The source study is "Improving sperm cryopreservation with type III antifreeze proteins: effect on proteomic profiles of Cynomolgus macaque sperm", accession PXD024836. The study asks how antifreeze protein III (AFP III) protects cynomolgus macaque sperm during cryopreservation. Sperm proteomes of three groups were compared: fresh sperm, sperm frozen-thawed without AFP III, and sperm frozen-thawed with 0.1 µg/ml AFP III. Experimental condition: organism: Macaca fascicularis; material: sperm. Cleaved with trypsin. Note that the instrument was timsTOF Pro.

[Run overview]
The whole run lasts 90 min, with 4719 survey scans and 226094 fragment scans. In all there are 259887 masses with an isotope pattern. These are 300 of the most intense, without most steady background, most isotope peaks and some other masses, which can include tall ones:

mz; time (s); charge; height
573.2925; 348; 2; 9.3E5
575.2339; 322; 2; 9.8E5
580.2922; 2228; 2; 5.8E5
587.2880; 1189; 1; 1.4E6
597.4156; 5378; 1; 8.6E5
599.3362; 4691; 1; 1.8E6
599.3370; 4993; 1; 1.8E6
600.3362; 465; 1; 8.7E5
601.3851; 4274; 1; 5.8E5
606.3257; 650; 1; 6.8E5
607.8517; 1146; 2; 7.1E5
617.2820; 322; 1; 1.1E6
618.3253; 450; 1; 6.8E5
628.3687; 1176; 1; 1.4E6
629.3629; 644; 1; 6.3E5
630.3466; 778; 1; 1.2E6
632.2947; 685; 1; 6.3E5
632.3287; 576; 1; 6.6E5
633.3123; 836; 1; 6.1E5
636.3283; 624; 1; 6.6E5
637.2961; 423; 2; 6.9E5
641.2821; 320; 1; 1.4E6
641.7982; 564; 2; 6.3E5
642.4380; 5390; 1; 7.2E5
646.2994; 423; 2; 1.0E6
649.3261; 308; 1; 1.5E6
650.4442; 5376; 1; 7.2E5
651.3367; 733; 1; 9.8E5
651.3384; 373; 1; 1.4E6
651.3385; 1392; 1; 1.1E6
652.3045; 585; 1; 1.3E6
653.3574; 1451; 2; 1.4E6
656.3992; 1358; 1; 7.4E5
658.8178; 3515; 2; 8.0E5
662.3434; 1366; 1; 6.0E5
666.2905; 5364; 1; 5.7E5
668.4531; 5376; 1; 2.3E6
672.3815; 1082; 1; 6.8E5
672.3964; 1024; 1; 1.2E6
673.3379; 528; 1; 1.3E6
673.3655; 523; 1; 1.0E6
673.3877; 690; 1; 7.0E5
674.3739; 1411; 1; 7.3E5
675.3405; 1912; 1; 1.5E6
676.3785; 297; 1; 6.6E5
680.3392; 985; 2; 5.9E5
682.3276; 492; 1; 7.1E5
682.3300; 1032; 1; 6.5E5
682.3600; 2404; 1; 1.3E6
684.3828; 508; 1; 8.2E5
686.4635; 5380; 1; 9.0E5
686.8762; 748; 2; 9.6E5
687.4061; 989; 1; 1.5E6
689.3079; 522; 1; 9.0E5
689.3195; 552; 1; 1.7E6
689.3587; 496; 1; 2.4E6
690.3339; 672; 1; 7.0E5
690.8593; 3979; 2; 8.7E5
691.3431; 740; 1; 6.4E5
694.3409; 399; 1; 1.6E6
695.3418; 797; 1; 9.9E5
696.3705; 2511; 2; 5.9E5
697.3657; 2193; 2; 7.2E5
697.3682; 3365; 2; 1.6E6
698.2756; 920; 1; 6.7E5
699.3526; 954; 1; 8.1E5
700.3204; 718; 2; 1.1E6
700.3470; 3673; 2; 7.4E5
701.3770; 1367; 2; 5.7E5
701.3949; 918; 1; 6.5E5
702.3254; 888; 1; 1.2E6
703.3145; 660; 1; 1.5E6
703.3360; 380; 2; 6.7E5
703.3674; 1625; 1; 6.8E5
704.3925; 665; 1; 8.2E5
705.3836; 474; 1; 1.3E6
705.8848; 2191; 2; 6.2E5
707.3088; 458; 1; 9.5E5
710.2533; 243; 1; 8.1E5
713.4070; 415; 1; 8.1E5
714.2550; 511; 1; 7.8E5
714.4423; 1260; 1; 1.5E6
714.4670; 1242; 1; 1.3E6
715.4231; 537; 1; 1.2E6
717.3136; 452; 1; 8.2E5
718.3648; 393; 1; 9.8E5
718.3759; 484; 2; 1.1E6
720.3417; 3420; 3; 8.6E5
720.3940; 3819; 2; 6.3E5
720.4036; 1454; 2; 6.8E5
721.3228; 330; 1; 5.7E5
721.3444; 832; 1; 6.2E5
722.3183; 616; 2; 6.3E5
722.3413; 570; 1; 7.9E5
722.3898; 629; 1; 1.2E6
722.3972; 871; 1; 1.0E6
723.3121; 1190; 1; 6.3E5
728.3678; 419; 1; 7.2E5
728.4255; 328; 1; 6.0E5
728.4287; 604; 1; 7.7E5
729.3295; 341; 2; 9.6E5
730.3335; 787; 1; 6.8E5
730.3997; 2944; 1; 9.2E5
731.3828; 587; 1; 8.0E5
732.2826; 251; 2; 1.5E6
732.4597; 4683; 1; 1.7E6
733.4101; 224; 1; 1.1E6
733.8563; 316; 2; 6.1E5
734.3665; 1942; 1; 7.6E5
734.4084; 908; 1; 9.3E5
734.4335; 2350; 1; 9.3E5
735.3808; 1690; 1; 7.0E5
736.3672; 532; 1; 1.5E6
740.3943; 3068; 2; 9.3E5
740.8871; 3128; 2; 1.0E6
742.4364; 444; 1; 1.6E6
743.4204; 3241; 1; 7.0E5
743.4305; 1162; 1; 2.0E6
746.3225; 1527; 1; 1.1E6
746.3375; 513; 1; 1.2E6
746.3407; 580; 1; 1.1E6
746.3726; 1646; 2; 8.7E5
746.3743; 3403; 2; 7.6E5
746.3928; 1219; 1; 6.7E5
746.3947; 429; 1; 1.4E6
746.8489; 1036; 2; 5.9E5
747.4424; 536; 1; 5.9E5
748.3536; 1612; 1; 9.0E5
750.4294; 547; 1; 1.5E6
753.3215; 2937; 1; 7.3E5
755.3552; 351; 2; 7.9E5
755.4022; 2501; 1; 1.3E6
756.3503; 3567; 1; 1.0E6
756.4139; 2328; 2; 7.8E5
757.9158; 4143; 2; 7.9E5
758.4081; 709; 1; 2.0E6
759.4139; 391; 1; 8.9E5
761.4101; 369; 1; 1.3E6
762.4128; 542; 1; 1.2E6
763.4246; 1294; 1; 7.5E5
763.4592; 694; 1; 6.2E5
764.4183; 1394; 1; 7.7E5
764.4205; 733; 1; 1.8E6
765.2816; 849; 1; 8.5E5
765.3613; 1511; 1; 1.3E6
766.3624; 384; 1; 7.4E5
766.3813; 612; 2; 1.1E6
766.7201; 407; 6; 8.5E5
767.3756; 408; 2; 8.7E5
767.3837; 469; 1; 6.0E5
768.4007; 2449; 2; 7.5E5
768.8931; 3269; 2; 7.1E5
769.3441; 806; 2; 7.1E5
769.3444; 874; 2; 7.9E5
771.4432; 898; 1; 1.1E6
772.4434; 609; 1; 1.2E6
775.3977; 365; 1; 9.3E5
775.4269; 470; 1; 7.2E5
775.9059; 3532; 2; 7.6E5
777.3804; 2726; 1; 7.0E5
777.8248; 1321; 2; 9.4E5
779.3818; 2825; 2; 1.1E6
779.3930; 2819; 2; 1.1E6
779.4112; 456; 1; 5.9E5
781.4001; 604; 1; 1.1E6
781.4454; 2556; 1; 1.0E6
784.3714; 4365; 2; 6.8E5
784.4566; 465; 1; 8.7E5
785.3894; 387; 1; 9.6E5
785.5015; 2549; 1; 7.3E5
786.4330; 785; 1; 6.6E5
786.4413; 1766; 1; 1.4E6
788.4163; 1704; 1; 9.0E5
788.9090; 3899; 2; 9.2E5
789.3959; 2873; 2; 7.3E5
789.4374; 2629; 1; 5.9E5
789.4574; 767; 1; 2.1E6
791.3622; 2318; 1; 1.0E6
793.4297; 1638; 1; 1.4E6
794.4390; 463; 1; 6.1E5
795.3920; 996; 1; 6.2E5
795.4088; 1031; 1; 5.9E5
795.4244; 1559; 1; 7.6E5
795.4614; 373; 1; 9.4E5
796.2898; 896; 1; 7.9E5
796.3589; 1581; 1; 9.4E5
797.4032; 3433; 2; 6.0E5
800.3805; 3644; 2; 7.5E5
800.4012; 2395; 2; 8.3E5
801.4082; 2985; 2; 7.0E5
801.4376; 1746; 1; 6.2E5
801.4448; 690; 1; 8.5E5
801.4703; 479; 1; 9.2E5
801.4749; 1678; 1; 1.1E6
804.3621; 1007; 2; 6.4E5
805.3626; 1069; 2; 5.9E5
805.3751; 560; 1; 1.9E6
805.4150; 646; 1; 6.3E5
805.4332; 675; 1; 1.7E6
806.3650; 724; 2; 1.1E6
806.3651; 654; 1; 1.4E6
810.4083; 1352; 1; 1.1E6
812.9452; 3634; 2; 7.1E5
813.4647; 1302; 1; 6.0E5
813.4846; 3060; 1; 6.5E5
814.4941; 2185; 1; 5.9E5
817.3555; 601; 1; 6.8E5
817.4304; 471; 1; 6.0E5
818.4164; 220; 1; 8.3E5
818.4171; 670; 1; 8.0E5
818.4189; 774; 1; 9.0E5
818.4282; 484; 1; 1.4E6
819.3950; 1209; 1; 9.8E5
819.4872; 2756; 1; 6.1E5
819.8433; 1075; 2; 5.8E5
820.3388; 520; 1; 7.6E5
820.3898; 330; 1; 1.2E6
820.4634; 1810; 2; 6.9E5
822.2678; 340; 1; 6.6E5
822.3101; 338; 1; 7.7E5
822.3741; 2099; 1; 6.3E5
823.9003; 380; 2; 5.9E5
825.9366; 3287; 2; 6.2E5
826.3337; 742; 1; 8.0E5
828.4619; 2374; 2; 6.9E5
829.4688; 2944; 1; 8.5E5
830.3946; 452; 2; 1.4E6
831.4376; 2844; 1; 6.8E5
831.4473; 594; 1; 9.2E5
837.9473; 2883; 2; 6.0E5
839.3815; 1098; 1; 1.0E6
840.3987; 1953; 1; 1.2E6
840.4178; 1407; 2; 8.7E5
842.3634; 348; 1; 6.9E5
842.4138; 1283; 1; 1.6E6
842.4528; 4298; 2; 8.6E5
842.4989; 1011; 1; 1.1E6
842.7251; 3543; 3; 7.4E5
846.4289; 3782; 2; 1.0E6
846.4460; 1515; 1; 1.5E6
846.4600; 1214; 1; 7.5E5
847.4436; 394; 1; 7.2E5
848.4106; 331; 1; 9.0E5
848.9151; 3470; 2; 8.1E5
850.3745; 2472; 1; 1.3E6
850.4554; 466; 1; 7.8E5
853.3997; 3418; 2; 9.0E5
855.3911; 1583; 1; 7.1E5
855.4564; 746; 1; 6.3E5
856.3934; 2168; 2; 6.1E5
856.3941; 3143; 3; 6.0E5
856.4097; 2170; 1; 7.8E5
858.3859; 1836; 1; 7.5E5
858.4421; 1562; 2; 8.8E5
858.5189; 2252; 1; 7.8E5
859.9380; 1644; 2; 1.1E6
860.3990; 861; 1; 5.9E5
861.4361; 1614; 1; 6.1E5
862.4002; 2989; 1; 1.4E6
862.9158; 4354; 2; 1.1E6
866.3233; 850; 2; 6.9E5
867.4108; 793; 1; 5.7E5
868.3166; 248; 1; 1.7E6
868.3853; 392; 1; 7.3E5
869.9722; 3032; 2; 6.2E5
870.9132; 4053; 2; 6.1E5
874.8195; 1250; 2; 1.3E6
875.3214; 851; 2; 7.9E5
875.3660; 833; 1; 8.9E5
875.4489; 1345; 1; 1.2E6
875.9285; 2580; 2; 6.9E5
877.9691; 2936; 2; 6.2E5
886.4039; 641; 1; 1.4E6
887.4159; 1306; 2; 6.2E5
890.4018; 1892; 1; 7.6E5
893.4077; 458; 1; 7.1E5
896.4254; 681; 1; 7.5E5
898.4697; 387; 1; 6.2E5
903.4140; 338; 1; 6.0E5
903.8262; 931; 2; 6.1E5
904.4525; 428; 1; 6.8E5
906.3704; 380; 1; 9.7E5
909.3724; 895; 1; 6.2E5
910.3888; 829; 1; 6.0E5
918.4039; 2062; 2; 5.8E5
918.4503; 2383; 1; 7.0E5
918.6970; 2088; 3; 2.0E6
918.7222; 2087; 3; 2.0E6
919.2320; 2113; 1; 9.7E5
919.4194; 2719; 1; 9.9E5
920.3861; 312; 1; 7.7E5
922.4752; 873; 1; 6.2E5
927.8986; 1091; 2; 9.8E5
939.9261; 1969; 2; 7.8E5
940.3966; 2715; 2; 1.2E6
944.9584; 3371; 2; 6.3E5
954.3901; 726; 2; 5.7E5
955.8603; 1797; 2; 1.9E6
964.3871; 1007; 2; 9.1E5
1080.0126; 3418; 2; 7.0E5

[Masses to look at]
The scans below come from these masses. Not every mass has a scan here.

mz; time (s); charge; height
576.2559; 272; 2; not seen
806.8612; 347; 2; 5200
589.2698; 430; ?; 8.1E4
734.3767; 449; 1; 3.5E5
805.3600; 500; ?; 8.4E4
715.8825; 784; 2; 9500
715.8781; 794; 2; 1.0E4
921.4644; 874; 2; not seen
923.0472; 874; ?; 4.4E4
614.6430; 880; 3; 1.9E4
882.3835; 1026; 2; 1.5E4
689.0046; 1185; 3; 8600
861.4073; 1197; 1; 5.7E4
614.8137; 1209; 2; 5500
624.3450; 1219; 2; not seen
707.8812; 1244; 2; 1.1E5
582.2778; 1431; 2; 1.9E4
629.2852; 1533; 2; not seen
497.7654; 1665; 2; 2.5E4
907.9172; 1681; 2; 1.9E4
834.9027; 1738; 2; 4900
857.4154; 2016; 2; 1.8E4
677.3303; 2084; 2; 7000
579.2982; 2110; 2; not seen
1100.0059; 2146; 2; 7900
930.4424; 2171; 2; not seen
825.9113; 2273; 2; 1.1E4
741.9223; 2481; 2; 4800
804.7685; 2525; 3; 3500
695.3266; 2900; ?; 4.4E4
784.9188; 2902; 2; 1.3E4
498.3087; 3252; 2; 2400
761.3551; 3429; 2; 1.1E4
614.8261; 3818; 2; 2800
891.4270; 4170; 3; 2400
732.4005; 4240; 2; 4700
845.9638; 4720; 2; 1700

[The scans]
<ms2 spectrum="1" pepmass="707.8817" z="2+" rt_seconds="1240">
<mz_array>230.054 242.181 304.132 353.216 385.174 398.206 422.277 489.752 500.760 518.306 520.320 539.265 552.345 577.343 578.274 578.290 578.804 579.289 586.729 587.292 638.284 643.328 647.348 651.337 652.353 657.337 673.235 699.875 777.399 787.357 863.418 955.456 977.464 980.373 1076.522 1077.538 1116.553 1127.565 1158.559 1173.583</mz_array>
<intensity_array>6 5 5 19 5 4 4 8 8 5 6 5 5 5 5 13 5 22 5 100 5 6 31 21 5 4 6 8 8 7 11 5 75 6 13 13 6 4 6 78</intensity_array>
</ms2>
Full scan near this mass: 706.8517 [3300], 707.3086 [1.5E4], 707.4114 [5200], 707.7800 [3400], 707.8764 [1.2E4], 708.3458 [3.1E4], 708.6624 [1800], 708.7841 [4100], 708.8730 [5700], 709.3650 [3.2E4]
Top hit: LKPVNSEEMVLR
Chance of being right: 99%
Fragment ions:
- b_2, 242.181
- y_4, 518.306
- b_5, 552.345
- y_10-H2O++, 578.290
- y_10++, 587.292
- y_5, 647.348
- y_11++, 651.337
- y_7, 863.418
- y_8, 977.464
- y_9, 1076.522
- b_10, 1127.565
- y_10, 1173.583

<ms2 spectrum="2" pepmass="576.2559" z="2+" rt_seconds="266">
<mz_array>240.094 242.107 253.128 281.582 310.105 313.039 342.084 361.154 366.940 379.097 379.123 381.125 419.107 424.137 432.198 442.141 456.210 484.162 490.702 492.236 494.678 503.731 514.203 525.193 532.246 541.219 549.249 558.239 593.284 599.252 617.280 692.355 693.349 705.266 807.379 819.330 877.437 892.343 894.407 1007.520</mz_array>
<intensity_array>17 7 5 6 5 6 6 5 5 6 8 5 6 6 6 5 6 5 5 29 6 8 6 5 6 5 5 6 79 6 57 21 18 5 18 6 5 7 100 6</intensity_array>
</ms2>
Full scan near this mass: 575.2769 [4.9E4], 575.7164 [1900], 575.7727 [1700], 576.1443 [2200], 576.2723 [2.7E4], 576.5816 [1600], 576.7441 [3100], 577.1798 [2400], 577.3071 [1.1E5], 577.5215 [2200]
Top hit: EQSDVTTSER
Chance of being right: 99%
Fragment ions:
- b_2-H2O, 240.094
- y_4, 492.236
- b_5-H2O, 541.219
- y_5, 593.284
- y_6, 692.355
- y_7, 807.379
- y_8, 894.407

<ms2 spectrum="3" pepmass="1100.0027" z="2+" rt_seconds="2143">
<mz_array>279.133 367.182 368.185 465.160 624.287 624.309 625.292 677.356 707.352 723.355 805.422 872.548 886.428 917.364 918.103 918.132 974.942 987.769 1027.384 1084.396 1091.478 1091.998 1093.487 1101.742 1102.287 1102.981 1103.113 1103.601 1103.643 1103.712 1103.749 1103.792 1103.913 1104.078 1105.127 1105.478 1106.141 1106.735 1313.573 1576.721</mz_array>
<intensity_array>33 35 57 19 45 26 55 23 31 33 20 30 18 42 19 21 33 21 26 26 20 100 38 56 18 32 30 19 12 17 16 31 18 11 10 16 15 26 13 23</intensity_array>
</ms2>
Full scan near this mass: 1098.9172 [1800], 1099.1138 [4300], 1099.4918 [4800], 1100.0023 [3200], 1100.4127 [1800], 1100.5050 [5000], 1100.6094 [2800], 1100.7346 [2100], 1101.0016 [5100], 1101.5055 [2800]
Top hit: LHLSPEQC(+57.02)SNFYVEQYGK
Chance of being right: 90%
Fragment ions:
- y_5, 624.309
- b_6, 677.356
- y_6, 723.355
- b_7, 805.422
- y_7, 886.428
- y_16++, 974.942
- p-NH3++, 1091.478
- b_11, 1313.573

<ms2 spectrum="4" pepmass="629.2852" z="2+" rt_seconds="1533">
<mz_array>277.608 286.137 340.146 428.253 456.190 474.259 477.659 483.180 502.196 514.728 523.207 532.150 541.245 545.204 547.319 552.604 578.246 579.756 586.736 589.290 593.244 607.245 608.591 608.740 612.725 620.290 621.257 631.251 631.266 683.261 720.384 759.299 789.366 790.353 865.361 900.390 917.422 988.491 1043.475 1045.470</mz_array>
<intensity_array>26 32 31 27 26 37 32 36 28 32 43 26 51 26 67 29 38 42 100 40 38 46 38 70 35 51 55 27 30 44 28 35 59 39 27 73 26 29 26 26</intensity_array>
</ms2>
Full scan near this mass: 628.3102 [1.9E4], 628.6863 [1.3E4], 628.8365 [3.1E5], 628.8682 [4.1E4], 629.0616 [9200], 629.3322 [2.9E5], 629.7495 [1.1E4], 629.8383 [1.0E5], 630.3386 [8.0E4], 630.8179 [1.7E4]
Top hit: PDQQAEDQQAK
Chance of being right: 99%
Fragment ions:
- y_5-H2O++, 286.137
- y_4, 474.259
- y_9-NH3++, 514.728
- b_5-NH3, 523.207
- y_5, 589.290
- p-H2O++, 620.290
- y_7, 789.366
- y_8-NH3, 900.390
- y_8, 917.422
- y_9, 1045.470

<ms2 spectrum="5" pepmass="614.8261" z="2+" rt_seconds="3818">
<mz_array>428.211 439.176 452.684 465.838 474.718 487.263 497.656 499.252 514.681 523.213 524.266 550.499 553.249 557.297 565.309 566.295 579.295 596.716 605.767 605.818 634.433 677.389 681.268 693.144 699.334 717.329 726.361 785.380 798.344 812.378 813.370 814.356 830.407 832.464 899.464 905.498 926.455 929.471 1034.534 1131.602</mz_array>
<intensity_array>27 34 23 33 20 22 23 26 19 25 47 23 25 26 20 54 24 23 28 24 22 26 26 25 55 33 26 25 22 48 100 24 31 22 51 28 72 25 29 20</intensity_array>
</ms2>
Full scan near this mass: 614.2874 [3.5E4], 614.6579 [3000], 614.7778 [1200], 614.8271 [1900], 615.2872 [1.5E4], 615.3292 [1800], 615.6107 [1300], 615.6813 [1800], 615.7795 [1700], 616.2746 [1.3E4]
Top hit: PPEDIFNLVGK
Chance of being right: 99%
Fragment ions:
- b_4, 439.176
- y_10-H2O++, 557.297
- y_10++, 566.295
- p-H2O++, 605.818
- y_6, 677.389
- b_6, 699.334
- b_7, 813.370
- y_8, 905.498
- b_8, 926.455
- y_9, 1034.534
- y_10, 1131.602

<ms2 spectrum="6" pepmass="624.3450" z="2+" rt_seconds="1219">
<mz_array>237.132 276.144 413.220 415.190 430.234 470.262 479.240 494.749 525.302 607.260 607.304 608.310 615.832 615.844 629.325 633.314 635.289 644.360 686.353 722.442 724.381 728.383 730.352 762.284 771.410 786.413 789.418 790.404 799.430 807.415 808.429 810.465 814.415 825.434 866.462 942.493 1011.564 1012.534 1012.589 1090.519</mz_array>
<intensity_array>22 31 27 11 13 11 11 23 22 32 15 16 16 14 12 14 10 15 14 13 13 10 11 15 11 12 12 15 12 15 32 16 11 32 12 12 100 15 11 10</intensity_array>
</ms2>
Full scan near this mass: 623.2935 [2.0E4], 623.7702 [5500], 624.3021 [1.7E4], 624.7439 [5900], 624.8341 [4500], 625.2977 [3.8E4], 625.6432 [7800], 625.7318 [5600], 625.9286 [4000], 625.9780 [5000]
Top hit: HVTTSVVTYLK
Chance of being right: 90%
Fragment ions:
- b_2, 237.132
- b_8++, 413.220
- b_9++, 494.749
- b_6-H2O, 607.304
- p-NH3++, 615.844
- y_6, 722.442
- b_7, 724.381
- b_8-H2O, 807.415
- b_8, 825.434
- y_9, 1011.564

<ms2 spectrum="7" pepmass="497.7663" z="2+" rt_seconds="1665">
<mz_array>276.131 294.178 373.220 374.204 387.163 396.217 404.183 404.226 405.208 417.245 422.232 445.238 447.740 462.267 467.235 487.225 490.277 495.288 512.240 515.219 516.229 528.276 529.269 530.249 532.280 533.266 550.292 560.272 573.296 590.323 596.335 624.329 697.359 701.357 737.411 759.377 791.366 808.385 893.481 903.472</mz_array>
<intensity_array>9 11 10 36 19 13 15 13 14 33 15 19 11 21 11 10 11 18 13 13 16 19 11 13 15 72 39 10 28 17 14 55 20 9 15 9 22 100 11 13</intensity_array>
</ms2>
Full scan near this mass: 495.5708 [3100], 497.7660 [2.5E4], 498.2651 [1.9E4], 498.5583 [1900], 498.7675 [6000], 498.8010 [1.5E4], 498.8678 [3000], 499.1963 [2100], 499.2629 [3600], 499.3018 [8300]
Top hit: TIT(-18.01)FQQFK
Chance of being right: 65%
Other candidates: T(-18.01)ITFQQFK (25%)
Too few site-determining ions to place the modification firmly.
Fragment ions under the best match:
- y_2, 294.178
- y_3-H2O, 404.226
- y_3-NH3, 405.208
- a_4, 417.245
- y_3, 422.232
- b_4, 445.238
- int T(-18.01)FQQ, 487.225
- y_4-H2O, 532.280
- y_4-NH3, 533.266
- y_4, 550.292
- b_5, 573.296
- y_5, 697.359
- b_6, 701.357
- y_7, 893.481

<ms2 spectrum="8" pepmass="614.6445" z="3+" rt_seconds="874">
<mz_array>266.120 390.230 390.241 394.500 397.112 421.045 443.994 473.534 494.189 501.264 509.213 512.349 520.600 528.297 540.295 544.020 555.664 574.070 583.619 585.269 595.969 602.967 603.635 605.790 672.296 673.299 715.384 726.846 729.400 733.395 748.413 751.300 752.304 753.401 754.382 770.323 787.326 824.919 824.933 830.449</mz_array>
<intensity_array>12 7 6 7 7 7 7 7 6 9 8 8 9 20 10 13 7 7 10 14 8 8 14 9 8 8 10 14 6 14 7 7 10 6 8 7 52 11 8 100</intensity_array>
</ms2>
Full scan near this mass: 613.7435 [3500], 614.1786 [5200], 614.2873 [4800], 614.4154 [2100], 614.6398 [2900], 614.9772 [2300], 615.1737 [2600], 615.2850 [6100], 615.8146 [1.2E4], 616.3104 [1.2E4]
Top hit: GHAAFTSDPKPTIEVSGK
Chance of being right: 90%
Fragment ions:
- b_3, 266.120
- y_4, 390.230
- y_5-H2O, 501.264
- y_10++, 528.297
- int PTIEV, 540.295
- b_6, 585.269
- b_12++, 605.790
- b_7, 672.296
- y_7-H2O, 715.384
- b_14++, 726.846
- y_7, 733.395
- b_8, 787.326
- y_8, 830.449

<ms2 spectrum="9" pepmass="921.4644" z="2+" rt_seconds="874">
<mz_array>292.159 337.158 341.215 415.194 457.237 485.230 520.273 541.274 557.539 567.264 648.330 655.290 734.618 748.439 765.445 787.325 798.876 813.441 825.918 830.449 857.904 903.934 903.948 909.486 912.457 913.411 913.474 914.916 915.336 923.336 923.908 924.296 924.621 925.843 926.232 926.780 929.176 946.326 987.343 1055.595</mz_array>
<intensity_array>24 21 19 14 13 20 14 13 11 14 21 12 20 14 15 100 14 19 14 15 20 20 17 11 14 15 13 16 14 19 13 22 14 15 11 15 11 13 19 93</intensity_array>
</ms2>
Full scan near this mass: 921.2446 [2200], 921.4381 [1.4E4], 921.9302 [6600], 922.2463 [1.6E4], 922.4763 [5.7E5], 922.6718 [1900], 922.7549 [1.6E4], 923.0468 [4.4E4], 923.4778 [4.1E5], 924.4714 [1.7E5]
Top hit: GHAAFTSDPKPTIEVSGK
Chance of being right: 60%
Other candidates: other (40%)
Fragment ions:
- b_4, 337.158
- b_6-H2O, 567.264
- b_8, 787.325
- y_8-NH3, 813.441
- y_8, 830.449
- p-H2O++, 912.457
- y_10, 1055.595

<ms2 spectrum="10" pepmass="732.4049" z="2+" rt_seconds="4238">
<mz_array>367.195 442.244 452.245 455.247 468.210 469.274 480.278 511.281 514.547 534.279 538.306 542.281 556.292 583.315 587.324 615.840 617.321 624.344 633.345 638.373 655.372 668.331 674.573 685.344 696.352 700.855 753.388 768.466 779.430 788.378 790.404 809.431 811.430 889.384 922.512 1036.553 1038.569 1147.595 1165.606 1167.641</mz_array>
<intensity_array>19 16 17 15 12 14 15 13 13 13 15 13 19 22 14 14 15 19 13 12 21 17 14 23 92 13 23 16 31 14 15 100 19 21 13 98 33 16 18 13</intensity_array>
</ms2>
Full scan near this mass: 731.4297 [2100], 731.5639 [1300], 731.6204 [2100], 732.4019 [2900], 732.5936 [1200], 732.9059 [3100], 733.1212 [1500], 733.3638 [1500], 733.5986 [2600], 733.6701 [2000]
Top hit: VTVQNLLSELYGK
Chance of being right: 99%
Fragment ions:
- y_3, 367.195
- int QNLL, 469.274
- y_4, 480.278
- b_5, 542.281
- b_6, 655.372
- y_6, 696.352
- b_7, 768.466
- y_7, 809.431
- y_8, 922.512
- y_9, 1036.553
- y_10-NH3, 1147.595

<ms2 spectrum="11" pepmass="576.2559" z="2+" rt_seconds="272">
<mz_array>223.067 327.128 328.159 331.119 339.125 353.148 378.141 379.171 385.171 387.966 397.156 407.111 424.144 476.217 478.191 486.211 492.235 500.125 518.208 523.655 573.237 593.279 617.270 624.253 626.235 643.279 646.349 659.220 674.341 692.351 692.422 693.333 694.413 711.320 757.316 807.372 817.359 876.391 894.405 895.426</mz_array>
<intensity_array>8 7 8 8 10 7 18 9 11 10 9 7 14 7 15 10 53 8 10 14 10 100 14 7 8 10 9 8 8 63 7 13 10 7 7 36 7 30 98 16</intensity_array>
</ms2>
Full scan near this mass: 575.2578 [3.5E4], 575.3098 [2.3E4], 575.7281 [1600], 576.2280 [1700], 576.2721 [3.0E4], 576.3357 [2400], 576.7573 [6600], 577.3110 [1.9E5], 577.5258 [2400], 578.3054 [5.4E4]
The same precursor as scan 2 and at about the same time. Recurring here: that scan's y_4, y_5, y_6, y_7 and y_8.
Top hit: EQSDVTTSER
Chance of being right: 99%
Fragment ions:
- b_3-H2O, 327.128
- int QSD, 331.119
- y_4, 492.235
- y_5, 593.279
- y_6-H2O, 674.341
- y_6, 692.351
- y_7, 807.372
- y_8-H2O, 876.391
- y_8, 894.405

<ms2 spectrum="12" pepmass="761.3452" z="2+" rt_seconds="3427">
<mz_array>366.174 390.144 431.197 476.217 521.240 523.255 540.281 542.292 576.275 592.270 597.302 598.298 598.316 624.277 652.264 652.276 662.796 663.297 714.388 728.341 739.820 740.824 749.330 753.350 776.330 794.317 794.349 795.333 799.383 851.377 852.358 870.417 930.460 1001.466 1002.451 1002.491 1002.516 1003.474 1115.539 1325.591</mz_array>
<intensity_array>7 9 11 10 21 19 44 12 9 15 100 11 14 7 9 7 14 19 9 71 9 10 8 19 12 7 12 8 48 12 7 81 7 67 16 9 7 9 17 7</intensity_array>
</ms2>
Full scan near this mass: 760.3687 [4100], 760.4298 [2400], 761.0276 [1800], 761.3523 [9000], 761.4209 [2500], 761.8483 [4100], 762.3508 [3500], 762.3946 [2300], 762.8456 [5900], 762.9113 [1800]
Top hit: EMFLMAAMGPPGGGR
Chance of being right: 90%
Fragment ions:
- int PPGGG, 366.174
- b_3-H2O, 390.144
- b_4, 521.240
- y_6-NH3, 523.255
- y_6, 540.281
- y_7, 597.302
- b_5, 652.276
- y_8, 728.341
- b_7-H2O, 776.330
- b_7, 794.349
- y_9, 799.383
- y_10, 870.417
- y_11, 1001.466

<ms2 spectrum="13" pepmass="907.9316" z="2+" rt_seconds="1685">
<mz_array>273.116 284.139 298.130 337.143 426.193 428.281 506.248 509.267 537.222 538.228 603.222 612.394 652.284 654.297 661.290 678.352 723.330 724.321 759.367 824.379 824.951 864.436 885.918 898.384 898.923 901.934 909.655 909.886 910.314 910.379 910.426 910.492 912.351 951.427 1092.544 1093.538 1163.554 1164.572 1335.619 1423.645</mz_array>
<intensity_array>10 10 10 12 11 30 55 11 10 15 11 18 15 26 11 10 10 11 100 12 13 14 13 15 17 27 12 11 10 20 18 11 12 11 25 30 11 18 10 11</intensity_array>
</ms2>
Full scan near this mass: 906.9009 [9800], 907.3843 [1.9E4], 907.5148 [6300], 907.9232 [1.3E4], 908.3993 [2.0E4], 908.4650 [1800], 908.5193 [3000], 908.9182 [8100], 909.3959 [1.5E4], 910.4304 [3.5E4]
Top hit: PAEPQEALDSTAVGGSASK
Chance of being right: 90%
Fragment ions:
- int GGSA, 273.116
- b_3, 298.130
- int AEPQ, 426.193
- y_6, 506.248
- b_6, 652.284
- int PQEALD, 654.297
- b_7, 723.330
- y_16++, 759.367
- y_10, 864.436
- p-H2O++, 898.923
- b_9, 951.427
- y_12, 1092.544
- y_12 iso1, 1093.538
- y_13, 1163.554
- b_15, 1423.645

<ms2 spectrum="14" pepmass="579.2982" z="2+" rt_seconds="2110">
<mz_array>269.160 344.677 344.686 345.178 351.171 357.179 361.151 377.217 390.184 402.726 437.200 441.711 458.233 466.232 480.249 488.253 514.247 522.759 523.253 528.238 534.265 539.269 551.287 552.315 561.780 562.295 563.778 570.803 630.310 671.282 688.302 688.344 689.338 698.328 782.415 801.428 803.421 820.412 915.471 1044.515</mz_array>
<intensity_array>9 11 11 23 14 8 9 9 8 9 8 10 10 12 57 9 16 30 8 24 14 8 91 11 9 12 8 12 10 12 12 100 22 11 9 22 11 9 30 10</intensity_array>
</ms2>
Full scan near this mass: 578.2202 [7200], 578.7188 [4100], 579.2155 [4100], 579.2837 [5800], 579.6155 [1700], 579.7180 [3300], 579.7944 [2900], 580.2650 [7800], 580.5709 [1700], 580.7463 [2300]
Top hit: IENLHAAAYR
Chance of being right: 99%
Fragment ions:
- y_6++, 344.677
- int HAAA, 351.171
- y_8++, 458.233
- y_4, 480.249
- y_9-NH3++, 514.247
- y_9++, 522.759
- y_5-NH3, 534.265
- y_5, 551.287
- y_6, 688.344
- y_7, 801.428
- b_8, 820.412
- y_8, 915.471
- y_9, 1044.515

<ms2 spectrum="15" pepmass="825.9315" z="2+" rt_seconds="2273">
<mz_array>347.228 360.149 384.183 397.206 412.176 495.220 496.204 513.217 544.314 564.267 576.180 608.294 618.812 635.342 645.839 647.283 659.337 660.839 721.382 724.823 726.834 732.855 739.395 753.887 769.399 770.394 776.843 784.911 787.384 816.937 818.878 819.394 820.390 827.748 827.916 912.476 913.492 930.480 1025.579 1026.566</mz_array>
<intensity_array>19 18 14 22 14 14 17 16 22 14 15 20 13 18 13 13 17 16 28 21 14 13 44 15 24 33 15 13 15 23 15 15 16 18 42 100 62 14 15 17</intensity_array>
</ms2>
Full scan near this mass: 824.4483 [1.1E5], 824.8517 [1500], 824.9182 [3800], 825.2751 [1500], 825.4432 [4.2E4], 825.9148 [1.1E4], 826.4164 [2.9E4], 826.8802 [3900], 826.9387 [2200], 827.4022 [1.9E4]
Top hit: LPADQTLPGVDIQQR
Chance of being right: 90%
Fragment ions:
- b_4, 397.206
- y_4, 544.314
- b_6-H2O, 608.294
- y_5, 659.337
- b_7-H2O, 721.382
- b_7, 739.395
- y_14++, 769.399
- p-H2O++, 816.937
- y_8, 912.476
- y_9, 1025.579

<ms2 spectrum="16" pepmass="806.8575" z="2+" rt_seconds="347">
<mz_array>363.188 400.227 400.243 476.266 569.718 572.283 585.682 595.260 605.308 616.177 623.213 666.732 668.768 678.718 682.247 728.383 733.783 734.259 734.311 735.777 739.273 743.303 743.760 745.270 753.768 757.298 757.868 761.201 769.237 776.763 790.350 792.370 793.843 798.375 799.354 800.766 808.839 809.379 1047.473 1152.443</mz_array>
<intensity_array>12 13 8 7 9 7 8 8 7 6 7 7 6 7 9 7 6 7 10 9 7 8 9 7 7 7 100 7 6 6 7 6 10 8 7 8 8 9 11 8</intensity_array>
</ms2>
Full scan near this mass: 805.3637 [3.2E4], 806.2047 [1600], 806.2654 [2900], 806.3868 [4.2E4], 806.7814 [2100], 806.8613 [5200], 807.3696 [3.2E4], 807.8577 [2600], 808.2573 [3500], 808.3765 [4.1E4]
Top hit: RKDS(+79.97)DTPQELSEK
Chance of being right: 60%
Other candidates: RKDSDT(+79.97)PQELSEK (10%); other (30%)
Too few site-determining ions to place the modification firmly.
Fragment ions under the best match:
- y_3, 363.188
- b_3, 400.227
- y_4, 476.266
- y_5, 605.308
- b_5, 682.247
- p-H3PO4++, 757.868

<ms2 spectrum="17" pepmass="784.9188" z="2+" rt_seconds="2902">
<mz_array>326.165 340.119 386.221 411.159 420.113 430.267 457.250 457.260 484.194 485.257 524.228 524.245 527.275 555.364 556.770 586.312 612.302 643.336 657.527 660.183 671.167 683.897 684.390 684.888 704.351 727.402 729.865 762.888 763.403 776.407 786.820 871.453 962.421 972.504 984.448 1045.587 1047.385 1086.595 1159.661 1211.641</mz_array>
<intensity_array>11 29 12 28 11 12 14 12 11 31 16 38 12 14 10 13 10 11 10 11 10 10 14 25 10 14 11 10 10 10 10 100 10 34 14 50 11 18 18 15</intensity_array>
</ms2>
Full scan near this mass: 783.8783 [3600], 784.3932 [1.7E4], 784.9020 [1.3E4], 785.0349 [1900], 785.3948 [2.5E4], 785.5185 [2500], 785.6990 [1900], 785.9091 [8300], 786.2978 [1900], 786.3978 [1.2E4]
Top hit: DSHALPSYITVLPR
Chance of being right: 90%
Fragment ions:
- b_3, 340.119
- b_4, 411.159
- b_5, 524.245
- y_12++, 683.897
- y_13++, 727.402
- p-NH3++, 776.407
- y_9, 1045.587

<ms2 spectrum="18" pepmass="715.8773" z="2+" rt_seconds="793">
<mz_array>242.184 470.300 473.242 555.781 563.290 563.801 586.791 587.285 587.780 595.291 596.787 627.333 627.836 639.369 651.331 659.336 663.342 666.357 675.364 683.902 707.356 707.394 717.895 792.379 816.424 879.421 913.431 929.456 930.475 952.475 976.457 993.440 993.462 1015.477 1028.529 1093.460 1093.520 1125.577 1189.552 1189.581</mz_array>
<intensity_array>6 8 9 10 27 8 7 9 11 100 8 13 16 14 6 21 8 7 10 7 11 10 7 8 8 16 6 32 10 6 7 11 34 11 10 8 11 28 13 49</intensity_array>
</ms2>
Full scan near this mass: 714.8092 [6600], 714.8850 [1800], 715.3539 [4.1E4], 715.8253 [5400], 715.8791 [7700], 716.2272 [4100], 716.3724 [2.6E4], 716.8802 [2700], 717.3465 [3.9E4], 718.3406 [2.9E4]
Against scan 1, the neutral mass is about 15.99 Da heavier. Recurring here: that scan's b_2. Moved by the same mass, divided by the ion's charge: scan 1's y_5 to 663.342, y_7 to 879.421, y_8 to 993.462, y_10 to 1189.581, y_10++ to 595.291.
Top hit: LKPVNSEEM(+15.99)VLR
Chance of being right: 99%
Fragment ions:
- b_2, 242.184
- y_4-CH4SO, 470.300
- b_10-H2O++, 563.290
- y_10-NH3++, 586.791
- y_10++, 595.291
- b_6, 639.369
- y_11++, 659.336
- y_5, 663.342
- p-NH3++, 707.356
- y_6, 792.379
- y_7, 879.421
- y_8-CH4SO, 929.456
- y_8, 993.462
- y_9-CH4SO, 1028.529
- b_10-H2O, 1125.577
- y_10, 1189.581

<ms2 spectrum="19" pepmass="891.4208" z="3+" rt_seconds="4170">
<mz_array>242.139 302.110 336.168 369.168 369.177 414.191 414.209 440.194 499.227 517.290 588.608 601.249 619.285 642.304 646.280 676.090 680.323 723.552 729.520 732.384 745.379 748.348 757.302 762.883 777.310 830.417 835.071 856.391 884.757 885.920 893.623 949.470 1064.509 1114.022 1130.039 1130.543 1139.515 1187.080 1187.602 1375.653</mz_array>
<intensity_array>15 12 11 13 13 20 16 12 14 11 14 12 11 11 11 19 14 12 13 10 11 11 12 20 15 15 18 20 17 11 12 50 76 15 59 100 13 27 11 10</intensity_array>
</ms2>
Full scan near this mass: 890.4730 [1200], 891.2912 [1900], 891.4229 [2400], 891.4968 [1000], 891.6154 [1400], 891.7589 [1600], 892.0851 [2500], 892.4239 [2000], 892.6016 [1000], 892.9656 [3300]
Top hit: DGQLMTELFNQLESQHHFQIEK
Chance of being right: 60%
Other candidates: other (40%)
Fragment ions:
- b_4, 414.191
- y_4, 517.290
- b_6, 646.280
- b_7-H2O, 757.302
- y_15++, 949.470
- y_17++, 1064.509
- y_18++, 1130.039
- y_18++ iso1, 1130.543

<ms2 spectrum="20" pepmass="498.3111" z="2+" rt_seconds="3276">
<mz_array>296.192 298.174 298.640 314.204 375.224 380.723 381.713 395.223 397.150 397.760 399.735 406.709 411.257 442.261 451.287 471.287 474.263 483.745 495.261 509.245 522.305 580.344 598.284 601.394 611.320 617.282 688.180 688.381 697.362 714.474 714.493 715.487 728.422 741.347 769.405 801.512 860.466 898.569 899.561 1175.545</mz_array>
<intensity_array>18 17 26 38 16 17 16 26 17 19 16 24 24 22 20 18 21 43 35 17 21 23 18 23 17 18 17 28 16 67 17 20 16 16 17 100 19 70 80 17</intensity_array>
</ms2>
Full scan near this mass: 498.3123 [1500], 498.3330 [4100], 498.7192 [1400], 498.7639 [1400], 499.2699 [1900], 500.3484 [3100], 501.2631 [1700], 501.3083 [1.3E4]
Top hit: PPSLLLLSR
Chance of being right: 98%
Fragment ions:
- int SLL-H2O, 296.192
- int PSL, 298.174
- int SLL, 314.204
- y_3, 375.224
- b_4, 395.223
- int PSLL, 411.257
- y_4-NH3, 471.287
- y_5, 601.394
- y_6, 714.493
- y_7, 801.512
- y_8, 898.569

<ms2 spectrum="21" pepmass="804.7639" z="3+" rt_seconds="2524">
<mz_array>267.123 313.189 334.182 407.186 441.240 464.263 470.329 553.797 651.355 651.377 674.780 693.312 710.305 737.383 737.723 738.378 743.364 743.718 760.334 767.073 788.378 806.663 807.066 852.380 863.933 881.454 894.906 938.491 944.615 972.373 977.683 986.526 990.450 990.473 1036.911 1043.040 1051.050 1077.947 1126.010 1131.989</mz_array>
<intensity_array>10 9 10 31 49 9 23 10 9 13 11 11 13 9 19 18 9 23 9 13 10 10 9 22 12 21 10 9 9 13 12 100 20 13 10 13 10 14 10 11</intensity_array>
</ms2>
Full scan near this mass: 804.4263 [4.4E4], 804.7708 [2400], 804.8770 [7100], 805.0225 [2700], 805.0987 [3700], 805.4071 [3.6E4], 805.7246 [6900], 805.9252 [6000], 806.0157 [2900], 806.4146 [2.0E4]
Top hit: LAQQPLPVHQPHSLVSEGFTVK
Chance of being right: 50%
Other candidates: other (50%)
Fragment ions:
- b_3, 313.189
- int PVH, 334.182
- b_4, 441.240
- b_6, 651.377
- y_21+++, 767.073
- y_16++, 881.454
- y_18++, 986.526

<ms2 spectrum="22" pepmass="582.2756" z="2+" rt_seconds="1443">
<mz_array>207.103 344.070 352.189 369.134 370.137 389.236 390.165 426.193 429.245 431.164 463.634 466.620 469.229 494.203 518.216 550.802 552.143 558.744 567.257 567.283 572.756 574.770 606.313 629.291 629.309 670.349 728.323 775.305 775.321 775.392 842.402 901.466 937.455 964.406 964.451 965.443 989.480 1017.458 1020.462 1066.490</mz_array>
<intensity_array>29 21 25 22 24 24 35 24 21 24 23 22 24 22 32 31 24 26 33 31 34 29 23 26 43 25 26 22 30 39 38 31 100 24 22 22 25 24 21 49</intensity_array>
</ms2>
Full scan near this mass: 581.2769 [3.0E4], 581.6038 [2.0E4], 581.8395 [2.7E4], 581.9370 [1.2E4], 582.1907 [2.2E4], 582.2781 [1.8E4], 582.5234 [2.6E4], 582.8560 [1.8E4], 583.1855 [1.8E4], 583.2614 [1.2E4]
Top hit: PEYQQELEK
Chance of being right: 99%
Fragment ions:
- y_3, 389.236
- b_3, 390.165
- y_7++, 469.229
- b_4, 518.216
- y_5-NH3, 629.309
- b_6, 775.321
- y_7, 937.455
- b_8, 1017.458
- y_8, 1066.490

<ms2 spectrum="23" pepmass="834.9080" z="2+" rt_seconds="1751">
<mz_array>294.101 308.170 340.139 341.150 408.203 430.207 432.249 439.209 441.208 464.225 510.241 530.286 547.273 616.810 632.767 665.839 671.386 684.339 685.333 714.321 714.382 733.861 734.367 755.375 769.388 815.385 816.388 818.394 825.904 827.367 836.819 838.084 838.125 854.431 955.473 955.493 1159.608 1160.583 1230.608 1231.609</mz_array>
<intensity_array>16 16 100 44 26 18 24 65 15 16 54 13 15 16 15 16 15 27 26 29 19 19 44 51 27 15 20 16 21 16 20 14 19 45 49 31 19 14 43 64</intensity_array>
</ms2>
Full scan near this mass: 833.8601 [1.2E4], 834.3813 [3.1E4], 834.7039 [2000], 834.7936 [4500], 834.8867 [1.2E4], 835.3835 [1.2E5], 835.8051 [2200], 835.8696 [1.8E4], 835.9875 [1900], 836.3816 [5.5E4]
Top hit: MAHVAGFTVAHDVSAR
Chance of being right: 99%
Fragment ions:
- int AHV, 308.170
- b_3, 340.139
- b_8++, 408.203
- y_4, 432.249
- b_4, 439.209
- b_5, 510.241
- y_5, 547.273
- y_6, 684.339
- b_7, 714.321
- y_14++, 733.861
- y_7, 755.375
- y_15++, 769.388
- b_8, 815.385
- p-H2O++, 825.904
- y_8, 854.431
- y_9, 955.493
- y_11, 1159.608
- y_12, 1230.608
- y_12 iso1, 1231.609

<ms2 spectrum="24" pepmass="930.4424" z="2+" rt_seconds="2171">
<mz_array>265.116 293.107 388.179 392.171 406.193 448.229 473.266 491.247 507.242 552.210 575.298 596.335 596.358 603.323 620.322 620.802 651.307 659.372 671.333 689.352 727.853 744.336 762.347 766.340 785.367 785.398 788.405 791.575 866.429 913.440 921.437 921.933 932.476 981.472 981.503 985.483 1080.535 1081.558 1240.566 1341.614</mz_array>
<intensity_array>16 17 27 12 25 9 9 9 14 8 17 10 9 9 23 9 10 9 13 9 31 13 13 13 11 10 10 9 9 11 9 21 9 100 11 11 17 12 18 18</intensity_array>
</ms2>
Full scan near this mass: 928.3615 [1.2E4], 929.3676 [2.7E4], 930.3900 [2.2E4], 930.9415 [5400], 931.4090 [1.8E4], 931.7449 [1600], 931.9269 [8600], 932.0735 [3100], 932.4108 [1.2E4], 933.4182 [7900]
Top hit: EYILTC(+57.02)VPEC(+57.02)THPLK
Chance of being right: 90%
Fragment ions:
- a_2, 265.116
- b_2, 293.107
- b_3-H2O, 388.179
- b_3, 406.193
- b_5, 620.322
- y_12++, 727.853
- b_6-H2O, 762.347
- p-H2O++, 921.437
- p-NH3++, 921.933
- y_8, 981.472
- y_9, 1080.535
- y_10, 1240.566
- y_11, 1341.614

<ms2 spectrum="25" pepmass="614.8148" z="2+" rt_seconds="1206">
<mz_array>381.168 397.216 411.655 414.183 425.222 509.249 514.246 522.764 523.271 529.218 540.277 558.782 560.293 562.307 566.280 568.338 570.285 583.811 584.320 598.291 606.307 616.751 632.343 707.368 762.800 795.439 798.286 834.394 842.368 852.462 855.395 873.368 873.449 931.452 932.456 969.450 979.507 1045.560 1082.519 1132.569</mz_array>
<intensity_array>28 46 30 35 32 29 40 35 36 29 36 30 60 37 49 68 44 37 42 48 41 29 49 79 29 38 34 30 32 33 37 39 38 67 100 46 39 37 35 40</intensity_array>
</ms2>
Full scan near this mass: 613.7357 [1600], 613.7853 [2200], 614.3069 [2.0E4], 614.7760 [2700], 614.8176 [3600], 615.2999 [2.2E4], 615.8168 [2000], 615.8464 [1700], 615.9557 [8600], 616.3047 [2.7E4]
Top hit: PSISHFGENIK
Chance of being right: 99%
Fragment ions:
- y_9++, 522.764
- y_5, 560.293
- y_10++, 566.280
- p-NH3++, 606.307
- y_6, 707.368
- b_8, 855.395
- y_8, 931.452
- b_9, 969.450
- b_10, 1082.519

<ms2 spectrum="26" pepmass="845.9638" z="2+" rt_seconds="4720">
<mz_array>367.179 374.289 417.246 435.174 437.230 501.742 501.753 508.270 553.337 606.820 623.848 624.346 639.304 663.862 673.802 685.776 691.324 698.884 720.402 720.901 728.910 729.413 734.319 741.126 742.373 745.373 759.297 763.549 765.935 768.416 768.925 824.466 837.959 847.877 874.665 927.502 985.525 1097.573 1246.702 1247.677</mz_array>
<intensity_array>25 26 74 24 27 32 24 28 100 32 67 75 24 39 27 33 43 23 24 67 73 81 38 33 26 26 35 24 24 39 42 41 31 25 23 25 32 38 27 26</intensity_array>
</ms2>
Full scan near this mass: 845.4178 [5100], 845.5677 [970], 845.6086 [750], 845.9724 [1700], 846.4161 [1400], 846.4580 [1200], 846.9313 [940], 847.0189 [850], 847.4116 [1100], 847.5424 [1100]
Top hit: YAPLPEAPWIHK(+43.01)LL
Chance of being right: 40%
Other candidates: other (60%)
Fragment ions:
- int WIH, 437.230
- int PLPEA, 508.270
- y_4, 553.337
- y_10++, 623.848
- y_10++ iso1, 624.346
- y_12-NH3++, 720.402
- y_12++, 728.910
- y_12++ iso1, 729.413
- b_7, 742.373
- y_10, 1246.702

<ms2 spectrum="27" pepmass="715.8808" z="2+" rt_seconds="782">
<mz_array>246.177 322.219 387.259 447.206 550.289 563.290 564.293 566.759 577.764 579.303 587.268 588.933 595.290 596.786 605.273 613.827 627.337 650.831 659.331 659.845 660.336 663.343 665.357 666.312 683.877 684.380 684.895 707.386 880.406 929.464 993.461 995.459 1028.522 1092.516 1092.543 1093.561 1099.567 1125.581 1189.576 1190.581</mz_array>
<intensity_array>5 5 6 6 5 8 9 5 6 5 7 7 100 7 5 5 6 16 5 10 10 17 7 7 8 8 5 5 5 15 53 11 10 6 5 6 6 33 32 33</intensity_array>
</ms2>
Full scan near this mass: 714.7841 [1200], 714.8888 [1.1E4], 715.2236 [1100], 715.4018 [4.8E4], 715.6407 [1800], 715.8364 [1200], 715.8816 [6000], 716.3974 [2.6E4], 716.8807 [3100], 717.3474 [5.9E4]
The same precursor as scan 18 and at about the same time. Recurring here: scan 18's y_5, y_8, y_10, y_10++ and y_11++.
Top hit: LKPVNSEEM(+15.99)VLR
Chance of being right: 90%
Fragment ions:
- b_10-H2O++, 563.290
- y_10++, 595.290
- y_11-CH4SO++, 627.337
- y_11-NH3++, 650.831
- y_11++, 659.331
- y_5, 663.343
- p-CH4SO++, 683.877
- p-CH4SO++ iso1, 684.380
- y_8-CH4SO, 929.464
- y_8, 993.461
- y_9-CH4SO, 1028.522
- y_9, 1092.543
- y_10-CH4SO, 1125.581
- y_10, 1189.576
- y_10 iso1, 1190.581

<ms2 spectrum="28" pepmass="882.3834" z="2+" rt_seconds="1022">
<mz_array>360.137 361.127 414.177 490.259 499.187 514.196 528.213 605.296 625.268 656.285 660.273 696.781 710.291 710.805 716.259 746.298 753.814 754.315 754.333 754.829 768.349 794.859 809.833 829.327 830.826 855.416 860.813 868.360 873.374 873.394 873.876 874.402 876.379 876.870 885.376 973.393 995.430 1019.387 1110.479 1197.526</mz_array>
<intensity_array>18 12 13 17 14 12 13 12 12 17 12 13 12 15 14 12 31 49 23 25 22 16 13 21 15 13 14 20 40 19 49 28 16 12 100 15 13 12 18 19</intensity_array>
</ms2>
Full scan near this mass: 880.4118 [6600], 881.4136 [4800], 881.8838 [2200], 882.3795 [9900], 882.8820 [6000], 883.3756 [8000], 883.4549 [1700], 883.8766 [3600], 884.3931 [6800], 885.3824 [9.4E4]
Top hit: EKPQC(+57.02)QSDWQC(+57.02)LGK
Chance of being right: 50%
Other candidates: other (50%)
Fragment ions:
- y_5, 605.296
- b_5-H2O, 625.268
- y_11-NH3++, 696.781
- y_12++, 753.814
- b_6-NH3, 754.315
- p-H2O++, 873.394
- p-NH3++, 873.876
- b_8, 973.393

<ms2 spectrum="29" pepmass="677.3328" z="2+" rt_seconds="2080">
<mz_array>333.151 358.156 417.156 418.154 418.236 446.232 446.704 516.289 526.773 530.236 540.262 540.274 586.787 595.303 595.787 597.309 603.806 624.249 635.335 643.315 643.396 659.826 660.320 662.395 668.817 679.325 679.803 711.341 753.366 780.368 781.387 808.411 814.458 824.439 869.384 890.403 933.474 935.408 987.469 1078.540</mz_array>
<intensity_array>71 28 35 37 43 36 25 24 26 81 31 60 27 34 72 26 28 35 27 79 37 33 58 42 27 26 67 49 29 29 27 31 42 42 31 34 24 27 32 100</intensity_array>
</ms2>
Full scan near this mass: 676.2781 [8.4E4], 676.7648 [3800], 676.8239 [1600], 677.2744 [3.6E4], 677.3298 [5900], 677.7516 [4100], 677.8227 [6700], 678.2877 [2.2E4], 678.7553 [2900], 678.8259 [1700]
Top hit: FQGLQHLLC(+57.02)TH
Chance of being right: 99%
Fragment ions:
- b_3, 333.151
- y_3, 417.156
- b_4, 446.232
- y_4, 530.236
- b_9-H2O++, 540.274
- y_10-NH3++, 595.303
- y_10++, 603.806
- y_5, 643.315
- p-NH3++, 668.817
- b_6, 711.341
- y_6, 780.368
- b_7, 824.439
- y_9, 1078.540

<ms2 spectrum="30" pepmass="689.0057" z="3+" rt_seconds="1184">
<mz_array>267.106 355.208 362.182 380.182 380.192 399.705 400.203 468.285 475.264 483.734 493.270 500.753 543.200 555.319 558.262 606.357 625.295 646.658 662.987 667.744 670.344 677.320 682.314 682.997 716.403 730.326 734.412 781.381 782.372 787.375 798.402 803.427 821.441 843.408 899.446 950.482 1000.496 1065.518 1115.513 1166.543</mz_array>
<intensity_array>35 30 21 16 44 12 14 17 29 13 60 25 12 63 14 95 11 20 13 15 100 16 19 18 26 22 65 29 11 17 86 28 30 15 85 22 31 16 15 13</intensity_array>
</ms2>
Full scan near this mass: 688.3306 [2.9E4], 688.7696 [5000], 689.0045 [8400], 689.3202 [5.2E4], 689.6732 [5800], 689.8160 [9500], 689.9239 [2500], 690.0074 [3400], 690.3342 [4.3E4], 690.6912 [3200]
Top hit: EHLLLQSEDTTQDSLHAK
Chance of being right: 99%
Fragment ions:
- b_2, 267.106
- y_3, 355.208
- b_3-H2O, 362.182
- b_3, 380.192
- y_7++, 399.705
- y_4, 468.285
- b_4-H2O, 475.264
- b_4, 493.270
- y_9++, 500.753
- y_5, 555.319
- y_10++, 558.262
- b_5, 606.357
- b_11-H2O++, 625.295
- y_6, 670.344
- p-H2O+++, 682.997
- b_6-H2O, 716.403
- y_13++, 730.326
- b_6, 734.412
- y_7-NH3, 781.381
- y_7, 798.402
- b_7-H2O, 803.427
- b_7, 821.441
- y_15++, 843.408
- y_8, 899.446
- b_8, 950.482
- y_9, 1000.496
- b_9, 1065.518
- y_10, 1115.513
- b_10, 1166.543

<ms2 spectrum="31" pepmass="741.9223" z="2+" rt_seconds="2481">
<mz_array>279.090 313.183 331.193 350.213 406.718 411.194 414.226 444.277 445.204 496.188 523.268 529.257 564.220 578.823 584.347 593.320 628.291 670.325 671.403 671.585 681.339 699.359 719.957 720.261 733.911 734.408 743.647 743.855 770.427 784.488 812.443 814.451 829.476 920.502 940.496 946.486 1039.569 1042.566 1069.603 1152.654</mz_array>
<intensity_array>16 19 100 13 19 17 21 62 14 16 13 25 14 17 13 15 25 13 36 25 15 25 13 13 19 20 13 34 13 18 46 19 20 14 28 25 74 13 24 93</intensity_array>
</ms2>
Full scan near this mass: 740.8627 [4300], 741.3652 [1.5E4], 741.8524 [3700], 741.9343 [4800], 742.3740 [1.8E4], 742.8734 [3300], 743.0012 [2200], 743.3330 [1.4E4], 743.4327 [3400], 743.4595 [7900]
Top hit: KGEVDAVLQVLPSK
Chance of being right: 90%
Fragment ions:
- y_3-H2O, 313.183
- y_3, 331.193
- b_4, 414.226
- y_4, 444.277
- b_5, 529.257
- y_6, 671.403
- b_7, 699.359
- y_7, 784.488
- b_8, 812.443
- b_9, 940.496
- b_10, 1039.569
- y_10, 1069.603
- b_11, 1152.654

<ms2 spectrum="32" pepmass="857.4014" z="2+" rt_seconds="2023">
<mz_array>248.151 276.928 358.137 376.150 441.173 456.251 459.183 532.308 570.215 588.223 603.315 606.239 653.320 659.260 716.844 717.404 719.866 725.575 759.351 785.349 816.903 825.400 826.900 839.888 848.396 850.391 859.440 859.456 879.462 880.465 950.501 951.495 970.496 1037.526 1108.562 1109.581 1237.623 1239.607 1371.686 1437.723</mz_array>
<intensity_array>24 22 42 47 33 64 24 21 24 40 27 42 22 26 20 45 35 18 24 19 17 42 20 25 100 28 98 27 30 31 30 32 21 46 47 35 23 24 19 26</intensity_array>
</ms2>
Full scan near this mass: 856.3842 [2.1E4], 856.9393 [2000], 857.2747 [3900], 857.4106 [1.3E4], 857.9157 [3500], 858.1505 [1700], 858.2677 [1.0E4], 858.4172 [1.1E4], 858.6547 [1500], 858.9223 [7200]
Top hit: EM(+15.99)VTEASAYLFHATK
Chance of being right: 99%
Fragment ions:
- b_3-H2O, 358.137
- b_3, 376.150
- y_4, 456.251
- b_4-H2O, 459.183
- b_5-H2O, 588.223
- y_5, 603.315
- b_5, 606.239
- b_6-H2O, 659.260
- p-CH4SO++, 825.400
- p-H2O++, 848.396
- y_7, 879.462
- y_7 iso1, 880.465
- y_8, 950.501
- y_9, 1037.526
- y_10, 1108.562
- y_11, 1237.623
- y_13, 1437.723

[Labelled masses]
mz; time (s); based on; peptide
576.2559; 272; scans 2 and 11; EQSDVTTSER
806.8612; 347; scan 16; RKDS(+79.97)DTPQELSEK (uncertain)
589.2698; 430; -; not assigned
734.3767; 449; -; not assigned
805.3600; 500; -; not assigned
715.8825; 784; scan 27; LKPVNSEEM(+15.99)VLR
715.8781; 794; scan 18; LKPVNSEEM(+15.99)VLR
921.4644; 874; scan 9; GHAAFTSDPKPTIEVSGK (uncertain)
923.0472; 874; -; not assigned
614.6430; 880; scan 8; GHAAFTSDPKPTIEVSGK
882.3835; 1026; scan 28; EKPQC(+57.02)QSDWQC(+57.02)LGK (uncertain)
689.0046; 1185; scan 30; EHLLLQSEDTTQDSLHAK
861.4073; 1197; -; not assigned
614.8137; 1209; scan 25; PSISHFGENIK
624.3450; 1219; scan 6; HVTTSVVTYLK
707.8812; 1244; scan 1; LKPVNSEEMVLR
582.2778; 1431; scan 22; PEYQQELEK
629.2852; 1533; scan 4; PDQQAEDQQAK
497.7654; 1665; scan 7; TIT(-18.01)FQQFK (site uncertain)
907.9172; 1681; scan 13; PAEPQEALDSTAVGGSASK
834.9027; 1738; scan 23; MAHVAGFTVAHDVSAR
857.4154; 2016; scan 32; EM(+15.99)VTEASAYLFHATK
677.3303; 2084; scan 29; FQGLQHLLC(+57.02)TH
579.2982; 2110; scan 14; IENLHAAAYR
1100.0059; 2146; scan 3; LHLSPEQC(+57.02)SNFYVEQYGK
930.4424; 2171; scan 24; EYILTC(+57.02)VPEC(+57.02)THPLK
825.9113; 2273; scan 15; LPADQTLPGVDIQQR
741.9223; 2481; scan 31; KGEVDAVLQVLPSK
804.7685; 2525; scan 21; LAQQPLPVHQPHSLVSEGFTVK (uncertain)
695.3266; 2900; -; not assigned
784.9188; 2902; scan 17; DSHALPSYITVLPR
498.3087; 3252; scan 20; PPSLLLLSR
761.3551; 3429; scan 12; EMFLMAAMGPPGGGR
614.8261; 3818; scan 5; PPEDIFNLVGK
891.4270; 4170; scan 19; DGQLMTELFNQLESQHHFQIEK (uncertain)
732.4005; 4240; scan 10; VTVQNLLSELYGK
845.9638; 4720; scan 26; YAPLPEAPWIHK(+43.01)LL (only a guess)